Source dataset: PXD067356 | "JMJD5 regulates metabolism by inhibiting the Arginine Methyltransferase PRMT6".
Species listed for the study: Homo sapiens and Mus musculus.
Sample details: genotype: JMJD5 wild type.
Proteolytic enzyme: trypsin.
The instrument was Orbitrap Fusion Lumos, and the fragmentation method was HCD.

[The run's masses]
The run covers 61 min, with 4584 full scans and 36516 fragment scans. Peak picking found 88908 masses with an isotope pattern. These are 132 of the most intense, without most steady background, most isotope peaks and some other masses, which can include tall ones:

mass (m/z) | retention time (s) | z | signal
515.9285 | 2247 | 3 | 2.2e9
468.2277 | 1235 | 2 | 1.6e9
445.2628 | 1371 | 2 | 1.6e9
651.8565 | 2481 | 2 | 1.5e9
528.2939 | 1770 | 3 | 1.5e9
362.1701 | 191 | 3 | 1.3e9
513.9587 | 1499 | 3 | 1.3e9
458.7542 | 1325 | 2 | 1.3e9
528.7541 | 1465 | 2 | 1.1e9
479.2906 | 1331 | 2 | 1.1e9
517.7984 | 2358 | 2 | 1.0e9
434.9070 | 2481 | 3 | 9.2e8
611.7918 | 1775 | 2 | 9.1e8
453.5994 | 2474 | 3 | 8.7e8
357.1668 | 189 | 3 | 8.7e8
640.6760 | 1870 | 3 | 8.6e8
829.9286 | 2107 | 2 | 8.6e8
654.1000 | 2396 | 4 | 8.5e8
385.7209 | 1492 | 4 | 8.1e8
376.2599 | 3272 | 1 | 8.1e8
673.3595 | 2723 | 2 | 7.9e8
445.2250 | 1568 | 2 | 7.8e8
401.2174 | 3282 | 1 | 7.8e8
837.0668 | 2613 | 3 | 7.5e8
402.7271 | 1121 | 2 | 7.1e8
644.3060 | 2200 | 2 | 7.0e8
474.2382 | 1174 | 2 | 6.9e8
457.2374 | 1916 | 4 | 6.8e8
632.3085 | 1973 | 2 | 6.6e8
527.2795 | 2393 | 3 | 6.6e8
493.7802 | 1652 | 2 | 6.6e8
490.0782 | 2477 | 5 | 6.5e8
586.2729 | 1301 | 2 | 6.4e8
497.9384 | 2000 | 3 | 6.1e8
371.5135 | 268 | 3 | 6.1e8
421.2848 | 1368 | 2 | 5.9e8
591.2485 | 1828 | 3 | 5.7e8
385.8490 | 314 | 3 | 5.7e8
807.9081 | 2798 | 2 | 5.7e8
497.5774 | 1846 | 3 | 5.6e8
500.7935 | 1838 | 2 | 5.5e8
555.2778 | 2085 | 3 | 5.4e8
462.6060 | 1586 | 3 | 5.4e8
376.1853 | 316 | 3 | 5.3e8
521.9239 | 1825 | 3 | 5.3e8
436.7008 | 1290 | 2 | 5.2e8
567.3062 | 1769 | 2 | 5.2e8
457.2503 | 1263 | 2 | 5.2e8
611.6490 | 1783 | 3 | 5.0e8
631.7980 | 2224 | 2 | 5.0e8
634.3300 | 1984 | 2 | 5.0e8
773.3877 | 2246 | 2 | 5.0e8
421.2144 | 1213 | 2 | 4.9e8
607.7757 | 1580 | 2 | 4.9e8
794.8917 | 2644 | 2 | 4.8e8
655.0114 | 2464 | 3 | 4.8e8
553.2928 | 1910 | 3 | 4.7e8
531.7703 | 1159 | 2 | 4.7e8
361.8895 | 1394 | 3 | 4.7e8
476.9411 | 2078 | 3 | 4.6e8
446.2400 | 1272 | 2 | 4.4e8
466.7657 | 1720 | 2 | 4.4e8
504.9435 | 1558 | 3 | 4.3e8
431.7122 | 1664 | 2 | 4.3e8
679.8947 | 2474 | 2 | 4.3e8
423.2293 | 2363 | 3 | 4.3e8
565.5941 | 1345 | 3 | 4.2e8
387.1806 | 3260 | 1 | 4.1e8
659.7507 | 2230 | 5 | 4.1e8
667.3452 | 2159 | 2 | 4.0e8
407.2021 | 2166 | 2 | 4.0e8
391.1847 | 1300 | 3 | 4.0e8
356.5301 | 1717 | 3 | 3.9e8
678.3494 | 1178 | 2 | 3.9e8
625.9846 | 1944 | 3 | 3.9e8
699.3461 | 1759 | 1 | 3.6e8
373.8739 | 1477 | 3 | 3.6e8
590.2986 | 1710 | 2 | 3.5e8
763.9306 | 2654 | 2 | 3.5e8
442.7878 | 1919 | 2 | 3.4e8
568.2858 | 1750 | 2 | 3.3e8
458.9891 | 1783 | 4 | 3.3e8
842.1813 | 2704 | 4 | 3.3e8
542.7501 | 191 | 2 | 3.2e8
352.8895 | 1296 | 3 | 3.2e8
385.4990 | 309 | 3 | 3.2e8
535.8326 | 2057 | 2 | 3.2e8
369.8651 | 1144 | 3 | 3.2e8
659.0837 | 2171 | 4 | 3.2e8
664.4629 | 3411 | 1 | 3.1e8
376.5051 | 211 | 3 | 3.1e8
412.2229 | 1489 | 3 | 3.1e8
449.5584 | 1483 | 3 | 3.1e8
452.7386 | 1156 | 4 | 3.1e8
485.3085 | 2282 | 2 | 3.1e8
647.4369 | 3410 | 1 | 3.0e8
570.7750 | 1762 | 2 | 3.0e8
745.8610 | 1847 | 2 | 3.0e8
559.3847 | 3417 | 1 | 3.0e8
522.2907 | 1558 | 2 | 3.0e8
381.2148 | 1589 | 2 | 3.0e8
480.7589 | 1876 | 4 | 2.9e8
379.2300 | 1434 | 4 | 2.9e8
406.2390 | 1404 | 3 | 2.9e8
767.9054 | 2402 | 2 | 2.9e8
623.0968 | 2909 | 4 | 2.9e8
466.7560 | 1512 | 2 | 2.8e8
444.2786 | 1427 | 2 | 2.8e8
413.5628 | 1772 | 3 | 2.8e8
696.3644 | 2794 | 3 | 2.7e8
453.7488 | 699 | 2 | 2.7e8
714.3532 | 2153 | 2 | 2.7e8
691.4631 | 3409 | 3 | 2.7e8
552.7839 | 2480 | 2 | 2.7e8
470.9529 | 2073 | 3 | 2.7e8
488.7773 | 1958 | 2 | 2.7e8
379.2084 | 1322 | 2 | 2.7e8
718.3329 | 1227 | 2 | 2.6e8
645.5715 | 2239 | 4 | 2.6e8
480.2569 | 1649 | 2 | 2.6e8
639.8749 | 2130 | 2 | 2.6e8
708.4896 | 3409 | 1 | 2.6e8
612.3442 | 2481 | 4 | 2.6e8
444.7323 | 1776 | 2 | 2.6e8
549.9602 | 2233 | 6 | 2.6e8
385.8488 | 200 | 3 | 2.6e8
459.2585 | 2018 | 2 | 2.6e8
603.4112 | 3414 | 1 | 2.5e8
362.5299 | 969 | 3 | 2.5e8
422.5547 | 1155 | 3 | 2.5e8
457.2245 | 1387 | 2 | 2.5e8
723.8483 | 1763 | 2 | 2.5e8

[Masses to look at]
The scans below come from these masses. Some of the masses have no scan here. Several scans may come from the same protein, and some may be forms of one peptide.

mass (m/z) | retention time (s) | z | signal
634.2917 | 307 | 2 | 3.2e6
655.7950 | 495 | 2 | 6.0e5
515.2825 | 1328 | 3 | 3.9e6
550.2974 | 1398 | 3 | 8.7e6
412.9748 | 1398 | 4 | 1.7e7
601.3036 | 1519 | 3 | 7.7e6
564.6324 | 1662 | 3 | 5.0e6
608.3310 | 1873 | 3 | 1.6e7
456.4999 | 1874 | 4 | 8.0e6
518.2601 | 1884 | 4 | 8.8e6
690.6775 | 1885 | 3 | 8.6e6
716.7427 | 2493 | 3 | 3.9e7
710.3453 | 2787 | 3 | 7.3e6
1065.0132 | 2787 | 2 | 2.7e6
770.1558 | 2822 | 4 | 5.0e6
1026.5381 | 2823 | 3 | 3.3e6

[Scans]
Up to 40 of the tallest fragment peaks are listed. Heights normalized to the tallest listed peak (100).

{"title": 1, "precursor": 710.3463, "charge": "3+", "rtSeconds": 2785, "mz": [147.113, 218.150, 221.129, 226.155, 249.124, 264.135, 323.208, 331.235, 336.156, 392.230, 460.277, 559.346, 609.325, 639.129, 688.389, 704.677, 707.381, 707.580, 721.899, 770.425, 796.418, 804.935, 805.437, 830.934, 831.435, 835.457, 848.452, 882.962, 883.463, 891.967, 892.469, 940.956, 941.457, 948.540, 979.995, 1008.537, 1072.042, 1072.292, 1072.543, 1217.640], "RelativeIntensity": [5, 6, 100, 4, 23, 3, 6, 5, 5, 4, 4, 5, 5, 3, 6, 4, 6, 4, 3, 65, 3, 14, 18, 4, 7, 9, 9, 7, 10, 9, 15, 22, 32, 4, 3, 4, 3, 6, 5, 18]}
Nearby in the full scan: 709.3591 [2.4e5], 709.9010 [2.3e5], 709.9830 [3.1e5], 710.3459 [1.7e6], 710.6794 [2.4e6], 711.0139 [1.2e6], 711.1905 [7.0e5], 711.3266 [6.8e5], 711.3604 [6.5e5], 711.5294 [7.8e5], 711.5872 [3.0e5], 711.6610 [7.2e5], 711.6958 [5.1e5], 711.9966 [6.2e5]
Plausible peptides:
1. TFSSS[Phospho]PPKPGDIFEVELAK - 98%
Source protein: Tyrosine-protein phosphatase non-receptor type 13 (PTPN13, Q12923)
What each peak is: 147.113 = y_1; 218.150 = y_2; 331.235 = y_3; 460.277 = y_4; 559.346 = y_5; 688.389 = y_6; 835.457 = y_7; 948.540 = y_8; 1217.640 = y_11; 609.325 = y_11 2+; 721.899 = y_13 2+; 770.425 = y_14 2+; 940.956 = y_17 2+; 249.124 = b_2; 336.156 = b_3; 804.935 = y_15-H3PO4 2+; 848.452 = y_16-H3PO4 2+; 891.967 = y_17-H3PO4 2+; 221.129 = a_2; 704.677 = precursor-NH3 3+; 226.155 = internal PK; 323.208 = internal PPK; 805.437 = y_15-H3PO4 2+ iso1; 892.469 = y_17-H3PO4 2+ iso1; 941.457 = y_17 2+ iso1

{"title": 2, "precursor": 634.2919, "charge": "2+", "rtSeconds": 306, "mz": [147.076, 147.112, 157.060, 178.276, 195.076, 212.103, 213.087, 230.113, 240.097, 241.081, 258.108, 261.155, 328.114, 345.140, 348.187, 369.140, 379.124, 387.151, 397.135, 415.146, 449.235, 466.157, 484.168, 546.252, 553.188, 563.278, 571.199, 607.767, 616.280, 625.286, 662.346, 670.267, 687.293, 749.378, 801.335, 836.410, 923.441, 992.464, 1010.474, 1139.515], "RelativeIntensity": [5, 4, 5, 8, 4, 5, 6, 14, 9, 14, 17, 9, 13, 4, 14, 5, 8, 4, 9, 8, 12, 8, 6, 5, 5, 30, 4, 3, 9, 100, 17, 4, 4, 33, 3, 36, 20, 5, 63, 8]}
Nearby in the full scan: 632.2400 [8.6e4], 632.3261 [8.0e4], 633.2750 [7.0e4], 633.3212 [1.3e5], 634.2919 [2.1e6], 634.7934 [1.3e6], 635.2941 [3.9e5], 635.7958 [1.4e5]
Plausible peptides:
1. QESSSSVNTSNK - 99%
Source protein: Tyrosine-protein phosphatase non-receptor type 13 (PTPN13, Q12923)
What each peak is: 147.112 = y_1; 261.155 = y_2; 348.187 = y_3; 449.235 = y_4; 563.278 = y_5; 662.346 = y_6; 749.378 = y_7; 836.410 = y_8; 923.441 = y_9; 1010.474 = y_10; 1139.515 = y_11; 258.108 = b_2; 345.140 = b_3; 546.252 = y_5-NH3; 992.464 = y_10-H2O; 240.097 = b_2-H2O; 241.081 = b_2-NH3; 328.114 = b_3-NH3; 415.146 = b_4-NH3; 687.293 = b_7-H2O; 801.335 = b_8-H2O; 230.113 = a_2; 625.286 = precursor-H2O 2+

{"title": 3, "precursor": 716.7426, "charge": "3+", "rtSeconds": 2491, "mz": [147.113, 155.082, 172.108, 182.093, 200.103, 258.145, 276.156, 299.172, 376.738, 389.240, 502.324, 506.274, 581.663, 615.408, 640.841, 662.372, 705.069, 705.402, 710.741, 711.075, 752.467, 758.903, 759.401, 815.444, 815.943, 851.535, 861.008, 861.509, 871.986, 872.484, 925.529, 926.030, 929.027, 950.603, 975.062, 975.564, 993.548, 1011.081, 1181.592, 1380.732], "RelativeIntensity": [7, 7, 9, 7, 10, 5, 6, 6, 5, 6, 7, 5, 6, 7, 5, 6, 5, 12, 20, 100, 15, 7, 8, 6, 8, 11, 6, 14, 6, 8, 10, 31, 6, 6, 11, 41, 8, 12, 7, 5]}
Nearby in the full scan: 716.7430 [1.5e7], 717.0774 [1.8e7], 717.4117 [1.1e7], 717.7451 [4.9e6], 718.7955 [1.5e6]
Plausible peptides:
1. QAVETLRNTGQVVHLLLEK - 99%
Source protein: Tyrosine-protein phosphatase non-receptor type 13 (PTPN13, Q12923)
What each peak is: 147.113 = y_1; 276.156 = y_2; 389.240 = y_3; 502.324 = y_4; 615.408 = y_5; 752.467 = y_6; 376.738 = y_6 2+; 851.535 = y_7; 950.603 = y_8; 861.008 = y_15 2+; 925.529 = y_16 2+; 975.062 = y_17 2+; 200.103 = b_2; 299.172 = b_3; 258.145 = y_2-H2O; 182.093 = b_2-H2O; 1181.592 = b_11-NH3; 640.841 = b_12-NH3 2+; 758.903 = b_14-NH3 2+; 815.444 = b_15-NH3 2+; 871.986 = b_16-NH3 2+; 172.108 = a_2; 710.741 = precursor-H2O 3+; 711.075 = precursor-NH3 3+; 759.401 = b_14-NH3 2+ iso1; 815.943 = b_15-NH3 2+ iso1; 872.484 = b_16-NH3 2+ iso1

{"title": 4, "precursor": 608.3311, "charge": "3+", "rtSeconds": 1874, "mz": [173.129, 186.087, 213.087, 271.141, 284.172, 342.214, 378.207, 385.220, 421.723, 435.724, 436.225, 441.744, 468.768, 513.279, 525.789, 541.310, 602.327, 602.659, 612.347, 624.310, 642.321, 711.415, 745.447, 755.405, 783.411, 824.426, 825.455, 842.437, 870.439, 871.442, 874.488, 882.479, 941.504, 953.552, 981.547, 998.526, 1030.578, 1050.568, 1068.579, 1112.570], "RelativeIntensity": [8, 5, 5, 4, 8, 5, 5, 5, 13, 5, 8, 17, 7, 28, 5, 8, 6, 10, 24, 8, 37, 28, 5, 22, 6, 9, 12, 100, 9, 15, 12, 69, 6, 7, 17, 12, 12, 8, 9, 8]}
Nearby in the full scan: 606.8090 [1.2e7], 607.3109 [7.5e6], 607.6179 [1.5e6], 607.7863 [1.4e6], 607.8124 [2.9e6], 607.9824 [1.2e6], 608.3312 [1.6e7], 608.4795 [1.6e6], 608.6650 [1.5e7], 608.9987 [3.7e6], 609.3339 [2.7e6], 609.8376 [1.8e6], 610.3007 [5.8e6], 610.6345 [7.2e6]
Plausible peptides:
1. GDRVLAVNGVSLEGATHK - 99%
Source protein: Tyrosine-protein phosphatase non-receptor type 13 (PTPN13, Q12923)
What each peak is: 284.172 = y_2; 385.220 = y_3; 513.279 = y_5; 642.321 = y_6; 755.405 = y_7; 378.207 = y_7 2+; 842.437 = y_8; 421.723 = y_8 2+; 941.504 = y_9; 998.526 = y_10; 1112.570 = y_11; 541.310 = b_5; 612.347 = b_6; 711.415 = b_7; 825.455 = b_8; 882.479 = b_9; 441.744 = b_9 2+; 981.547 = b_10; 1068.579 = b_11; 624.310 = y_6-H2O; 824.426 = y_8-H2O; 1050.568 = b_11-H2O; 525.789 = b_11-H2O 2+; 953.552 = a_10; 602.327 = precursor-H2O 3+; 602.659 = precursor-NH3 3+; 271.141 = internal VNG

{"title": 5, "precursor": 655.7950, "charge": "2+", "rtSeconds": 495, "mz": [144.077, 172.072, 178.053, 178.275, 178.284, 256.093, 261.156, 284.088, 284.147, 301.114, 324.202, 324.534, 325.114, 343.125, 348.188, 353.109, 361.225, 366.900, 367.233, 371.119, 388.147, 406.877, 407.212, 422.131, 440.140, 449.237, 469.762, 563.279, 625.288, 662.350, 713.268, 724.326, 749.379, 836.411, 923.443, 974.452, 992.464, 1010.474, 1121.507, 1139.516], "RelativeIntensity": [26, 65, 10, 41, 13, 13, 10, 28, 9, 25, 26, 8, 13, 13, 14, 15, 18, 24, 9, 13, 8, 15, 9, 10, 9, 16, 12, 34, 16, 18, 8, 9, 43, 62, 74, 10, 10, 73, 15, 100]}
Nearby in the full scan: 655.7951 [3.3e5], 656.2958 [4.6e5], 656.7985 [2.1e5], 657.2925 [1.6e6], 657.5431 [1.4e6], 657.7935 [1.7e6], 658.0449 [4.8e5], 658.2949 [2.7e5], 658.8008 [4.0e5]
Against scan 2, the neutral mass is about 43.01 Da heavier. Shared peaks include that scan's y_4, y_5, y_6, y_7, y_8, y_9, y_10 and y_11. Shifted by that mass: that scan's b_2 to 301.114, b_3 to 388.147.
Plausible peptides:
1. [Carbamyl]-QESSSSVNTSNK - 85%
Source protein: Tyrosine-protein phosphatase non-receptor type 13 (PTPN13, Q12923)
What each peak is: 261.156 = y_2; 348.188 = y_3; 449.237 = y_4; 563.279 = y_5; 662.350 = y_6; 749.379 = y_7; 836.411 = y_8; 923.443 = y_9; 1010.474 = y_10; 1139.516 = y_11; 172.072 = b_1; 301.114 = b_2; 388.147 = b_3; 992.464 = y_10-H2O; 1121.507 = y_11-H2O; 284.088 = b_2-NH3; 371.119 = b_3-NH3; 144.077 = a_1

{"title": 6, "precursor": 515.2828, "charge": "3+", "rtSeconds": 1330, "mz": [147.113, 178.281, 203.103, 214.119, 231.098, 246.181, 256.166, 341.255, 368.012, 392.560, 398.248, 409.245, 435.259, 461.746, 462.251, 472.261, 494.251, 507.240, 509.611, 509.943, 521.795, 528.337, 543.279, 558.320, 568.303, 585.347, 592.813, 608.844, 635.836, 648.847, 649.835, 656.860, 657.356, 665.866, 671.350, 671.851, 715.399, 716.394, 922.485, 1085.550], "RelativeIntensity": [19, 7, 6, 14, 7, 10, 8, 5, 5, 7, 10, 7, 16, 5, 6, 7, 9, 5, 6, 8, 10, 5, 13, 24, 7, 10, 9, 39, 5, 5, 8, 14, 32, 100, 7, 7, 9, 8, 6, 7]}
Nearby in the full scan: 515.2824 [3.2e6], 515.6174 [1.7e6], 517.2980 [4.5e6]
Plausible peptides:
1. GGVNTSVRHGGIYVK - 99%
Source protein: Tyrosine-protein phosphatase non-receptor type 13 (PTPN13, Q12923)
What each peak is: 147.113 = y_1; 246.181 = y_2; 409.245 = y_3; 558.320 = y_10 2+; 608.844 = y_11 2+; 665.866 = y_12 2+; 715.399 = y_13 2+; 214.119 = b_3; 568.303 = b_12 2+; 649.835 = b_13 2+; 656.860 = y_12-H2O 2+; 657.356 = y_12-NH3 2+; 509.611 = precursor-NH3 3+; 509.943 = precursor-NH3 3+ iso1

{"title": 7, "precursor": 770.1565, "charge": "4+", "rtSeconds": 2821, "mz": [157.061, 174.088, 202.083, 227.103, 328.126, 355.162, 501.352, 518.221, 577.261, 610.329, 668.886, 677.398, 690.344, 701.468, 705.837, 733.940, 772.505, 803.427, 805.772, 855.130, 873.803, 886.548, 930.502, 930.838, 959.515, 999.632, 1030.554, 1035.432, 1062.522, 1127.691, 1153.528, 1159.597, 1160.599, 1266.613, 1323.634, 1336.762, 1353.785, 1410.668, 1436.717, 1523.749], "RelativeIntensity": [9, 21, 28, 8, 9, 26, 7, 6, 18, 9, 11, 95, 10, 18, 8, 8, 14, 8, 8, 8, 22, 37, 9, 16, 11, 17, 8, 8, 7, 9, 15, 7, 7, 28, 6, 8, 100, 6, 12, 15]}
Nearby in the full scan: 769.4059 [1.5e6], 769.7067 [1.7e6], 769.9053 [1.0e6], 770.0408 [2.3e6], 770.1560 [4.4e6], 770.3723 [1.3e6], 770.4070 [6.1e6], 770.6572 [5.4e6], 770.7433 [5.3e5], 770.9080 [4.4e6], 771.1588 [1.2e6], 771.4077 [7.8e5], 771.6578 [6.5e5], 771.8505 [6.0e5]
Plausible peptides:
1. NSSGLGFSFSREDNLIPEQINASIVRVK - 90%
Source protein: Tyrosine-protein phosphatase non-receptor type 13 (PTPN13, Q12923)
What each peak is: 501.352 = y_4; 701.468 = y_6; 772.505 = y_7; 886.548 = y_8; 999.632 = y_9; 1127.691 = y_10; 1353.785 = y_12; 677.398 = y_12 2+; 733.940 = y_13 2+; 805.772 = y_21 3+; 873.803 = y_23 3+; 930.502 = y_25 3+; 959.515 = y_26 3+; 202.083 = b_2; 1336.762 = y_12-NH3; 668.886 = y_12-NH3 2+; 328.126 = b_4-H2O; 174.088 = a_2; 227.103 = internal PE; 355.162 = internal PEQ; 930.838 = y_25 3+ iso1
Further peaks fit a co-eluting peptide: RDENVC[Carbamidomethyl]NFLEGGLLIGGSDNK (3+), giving 577.261 = y_6; 690.344 = y_7; 803.427 = y_8; 1030.554 = y_11; 1035.432 = b_8; 1159.597 = y_12

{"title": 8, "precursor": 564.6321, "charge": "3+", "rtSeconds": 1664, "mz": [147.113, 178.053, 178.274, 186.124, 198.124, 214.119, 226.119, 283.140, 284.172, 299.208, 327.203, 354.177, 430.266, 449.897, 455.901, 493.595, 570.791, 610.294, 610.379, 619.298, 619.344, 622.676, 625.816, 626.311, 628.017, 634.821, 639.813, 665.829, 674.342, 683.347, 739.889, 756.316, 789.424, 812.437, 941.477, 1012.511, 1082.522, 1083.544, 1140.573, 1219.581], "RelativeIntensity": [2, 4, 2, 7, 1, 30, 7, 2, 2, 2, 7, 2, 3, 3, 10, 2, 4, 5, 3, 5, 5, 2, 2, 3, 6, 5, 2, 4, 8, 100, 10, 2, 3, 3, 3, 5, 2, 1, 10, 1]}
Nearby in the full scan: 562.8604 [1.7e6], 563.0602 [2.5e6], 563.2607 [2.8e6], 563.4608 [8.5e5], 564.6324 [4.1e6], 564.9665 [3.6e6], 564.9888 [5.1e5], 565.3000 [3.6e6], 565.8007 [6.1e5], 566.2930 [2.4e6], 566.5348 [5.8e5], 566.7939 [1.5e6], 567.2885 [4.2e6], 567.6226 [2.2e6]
Plausible peptides:
1. [Carbamyl]-AVIPQGAAESDGRIHK - 85%
Source protein: Tyrosine-protein phosphatase non-receptor type 13 (PTPN13, Q12923)
What each peak is: 147.113 = y_1; 284.172 = y_2; 610.379 = y_5; 812.437 = y_7; 941.477 = y_8; 1012.511 = y_9; 1140.573 = y_11; 570.791 = y_11 2+; 634.821 = y_12 2+; 683.347 = y_13 2+; 455.901 = y_13 3+; 739.889 = y_14 2+; 493.595 = y_14 3+; 789.424 = y_15 2+; 214.119 = b_2; 327.203 = b_3; 625.816 = y_12-H2O 2+; 626.311 = y_12-NH3 2+; 674.342 = y_13-H2O 2+; 639.813 = b_13-NH3 2+; 186.124 = a_2; 299.208 = a_3; 198.124 = internal PQ-CO; 226.119 = internal PQ; 283.140 = internal PQG; 354.177 = internal PQGA

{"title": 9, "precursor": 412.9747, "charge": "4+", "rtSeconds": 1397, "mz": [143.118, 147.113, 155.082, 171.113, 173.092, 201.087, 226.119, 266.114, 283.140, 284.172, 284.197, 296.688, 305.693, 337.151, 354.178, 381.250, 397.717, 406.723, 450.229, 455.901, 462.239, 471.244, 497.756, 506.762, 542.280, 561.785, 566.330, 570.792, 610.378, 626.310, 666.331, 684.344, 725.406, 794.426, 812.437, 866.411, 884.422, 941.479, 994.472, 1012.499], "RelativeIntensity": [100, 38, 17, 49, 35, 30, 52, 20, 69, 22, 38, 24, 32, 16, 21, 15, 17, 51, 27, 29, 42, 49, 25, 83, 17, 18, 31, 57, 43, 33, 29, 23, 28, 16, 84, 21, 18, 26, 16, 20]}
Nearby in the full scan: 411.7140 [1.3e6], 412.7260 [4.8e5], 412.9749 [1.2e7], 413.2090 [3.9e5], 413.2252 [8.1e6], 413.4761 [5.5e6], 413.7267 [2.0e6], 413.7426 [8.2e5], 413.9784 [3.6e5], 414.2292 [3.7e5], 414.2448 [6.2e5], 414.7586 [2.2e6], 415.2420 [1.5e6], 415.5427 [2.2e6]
Relative to scan 8, this peptide measures about 43.00 Da lighter. The peaks in common include that scan's y_1, y_2, y_5, y_7, y_8, y_11 2+ and y_13 3+. Moved by the same mass: that scan's b_2 to 171.113, b_3 to 284.197.
Plausible peptides:
1. AVIPQGAAESDGRIHK - 99%
Source protein: Tyrosine-protein phosphatase non-receptor type 13 (PTPN13, Q12923)
What each peak is: 147.113 = y_1; 284.172 = y_2; 610.378 = y_5; 305.693 = y_5 2+; 725.406 = y_6; 812.437 = y_7; 406.723 = y_7 2+; 941.479 = y_8; 471.244 = y_8 2+; 506.762 = y_9 2+; 542.280 = y_10 2+; 570.792 = y_11 2+; 455.901 = y_13 3+; 171.113 = b_2; 284.197 = b_3; 381.250 = b_4; 566.330 = b_6; 794.426 = y_7-H2O; 397.717 = y_7-H2O 2+; 462.239 = y_8-H2O 2+; 497.756 = y_9-H2O 2+; 561.785 = y_11-H2O 2+; 626.310 = y_12-NH3 2+; 143.118 = a_2; 173.092 = internal AE-CO; 201.087 = internal AE; 226.119 = internal PQ; 283.140 = internal PQG; 354.178 = internal PQGA

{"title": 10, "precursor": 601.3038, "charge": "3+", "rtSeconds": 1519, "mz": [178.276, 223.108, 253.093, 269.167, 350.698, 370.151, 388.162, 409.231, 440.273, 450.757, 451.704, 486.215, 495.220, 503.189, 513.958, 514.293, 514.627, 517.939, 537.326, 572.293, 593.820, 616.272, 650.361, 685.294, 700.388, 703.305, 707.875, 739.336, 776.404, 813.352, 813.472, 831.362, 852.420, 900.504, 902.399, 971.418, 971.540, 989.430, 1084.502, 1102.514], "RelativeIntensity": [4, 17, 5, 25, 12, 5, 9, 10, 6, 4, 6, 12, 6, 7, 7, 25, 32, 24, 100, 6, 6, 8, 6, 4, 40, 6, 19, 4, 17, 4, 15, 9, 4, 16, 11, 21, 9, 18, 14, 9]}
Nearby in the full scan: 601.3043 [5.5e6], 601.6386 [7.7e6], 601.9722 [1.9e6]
Plausible peptides:
1. SYHDLSQASLYPHRK - 99%
Source protein: Tyrosine-protein phosphatase non-receptor type 13 (PTPN13, Q12923)
What each peak is: 440.273 = y_3; 537.326 = y_4; 269.167 = y_4 2+; 700.388 = y_5; 350.698 = y_5 2+; 813.472 = y_6; 900.504 = y_7; 450.757 = y_7 2+; 971.540 = y_8; 593.820 = y_10 2+; 650.361 = y_11 2+; 707.875 = y_12 2+; 776.404 = y_13 2+; 517.939 = y_13 3+; 572.293 = y_14 3+; 388.162 = b_3; 503.189 = b_4; 616.272 = b_5; 703.305 = b_6; 831.362 = b_7; 902.399 = b_8; 451.704 = b_8 2+; 989.430 = b_9; 495.220 = b_9 2+; 1102.514 = b_10; 370.151 = b_3-H2O; 685.294 = b_6-H2O; 813.352 = b_7-H2O; 971.418 = b_9-H2O; 486.215 = b_9-H2O 2+; 1084.502 = b_10-H2O; 223.108 = a_2; 253.093 = internal HD

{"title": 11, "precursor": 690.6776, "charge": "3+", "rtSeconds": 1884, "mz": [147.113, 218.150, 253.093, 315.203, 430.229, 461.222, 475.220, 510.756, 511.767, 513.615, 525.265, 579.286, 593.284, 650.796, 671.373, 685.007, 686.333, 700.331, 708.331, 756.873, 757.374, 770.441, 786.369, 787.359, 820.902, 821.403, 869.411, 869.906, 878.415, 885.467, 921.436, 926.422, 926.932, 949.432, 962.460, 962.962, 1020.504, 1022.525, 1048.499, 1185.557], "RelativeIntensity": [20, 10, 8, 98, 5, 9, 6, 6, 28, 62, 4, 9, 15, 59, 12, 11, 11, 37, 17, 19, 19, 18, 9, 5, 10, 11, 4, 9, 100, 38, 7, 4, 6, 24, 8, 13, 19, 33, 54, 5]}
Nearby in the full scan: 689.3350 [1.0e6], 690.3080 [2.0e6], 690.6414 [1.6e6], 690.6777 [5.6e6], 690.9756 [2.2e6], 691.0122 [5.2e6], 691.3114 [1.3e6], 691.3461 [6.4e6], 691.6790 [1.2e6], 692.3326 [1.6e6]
Plausible peptides:
1. GNQRIGC[Carbamidomethyl]YVHDVIQDPAK - 99%
Source protein: Tyrosine-protein phosphatase non-receptor type 13 (PTPN13, Q12923)
What each peak is: 147.113 = y_1; 218.150 = y_2; 315.203 = y_3; 430.229 = y_4; 671.373 = y_6; 770.441 = y_7; 885.467 = y_8; 1022.525 = y_9; 511.767 = y_9 2+; 786.369 = b_7; 949.432 = b_8; 475.220 = b_8 2+; 1048.499 = b_9; 1185.557 = b_10; 593.284 = b_10 2+; 650.796 = b_11 2+; 700.331 = b_12 2+; 756.873 = b_13 2+; 820.902 = b_14 2+; 878.415 = b_15 2+; 962.460 = b_17 2+; 869.411 = b_15-H2O 2+; 869.906 = b_15-NH3 2+; 921.436 = a_8; 1020.504 = a_9; 685.007 = precursor-NH3 3+; 253.093 = internal HD; 757.374 = b_13 2+ iso1; 821.403 = b_14 2+ iso1; 962.962 = b_17 2+ iso1

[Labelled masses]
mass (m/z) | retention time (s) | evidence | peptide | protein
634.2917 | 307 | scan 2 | QESSSSVNTSNK | PTPN13
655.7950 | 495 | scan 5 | [Carbamyl]-QESSSSVNTSNK | PTPN13
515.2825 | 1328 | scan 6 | GGVNTSVRHGGIYVK | PTPN13
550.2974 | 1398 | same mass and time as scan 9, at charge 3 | AVIPQGAAESDGRIHK | PTPN13
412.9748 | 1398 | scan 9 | AVIPQGAAESDGRIHK | PTPN13
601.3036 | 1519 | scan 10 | SYHDLSQASLYPHRK | PTPN13
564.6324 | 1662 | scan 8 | [Carbamyl]-AVIPQGAAESDGRIHK | PTPN13
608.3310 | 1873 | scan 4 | GDRVLAVNGVSLEGATHK | PTPN13
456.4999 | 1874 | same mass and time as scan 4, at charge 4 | GDRVLAVNGVSLEGATHK | PTPN13
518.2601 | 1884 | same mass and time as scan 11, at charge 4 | GNQRIGC[Carbamidomethyl]YVHDVIQDPAK | PTPN13
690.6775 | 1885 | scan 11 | GNQRIGC[Carbamidomethyl]YVHDVIQDPAK | PTPN13
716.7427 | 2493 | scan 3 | QAVETLRNTGQVVHLLLEK | PTPN13
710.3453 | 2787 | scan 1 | TFSSS[Phospho]PPKPGDIFEVELAK | PTPN13
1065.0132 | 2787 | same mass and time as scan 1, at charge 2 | TFSSS[Phospho]PPKPGDIFEVELAK | PTPN13
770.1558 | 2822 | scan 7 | NSSGLGFSFSREDNLIPEQINASIVRVK | PTPN13
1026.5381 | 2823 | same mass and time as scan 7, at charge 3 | NSSGLGFSFSREDNLIPEQINASIVRVK | PTPN13

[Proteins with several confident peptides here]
- Scans 1, 2, 3, 4, 5, 6, 7, 8, 9, 10 and 11: 9 peptides of Tyrosine-protein phosphatase non-receptor type 13 (PTPN13, Q12923). These scans cover residues 969-983, 1339-1350, 1355-1373, 1384-1451, 1507-1534 and 1806-1823 of its 2485 residues.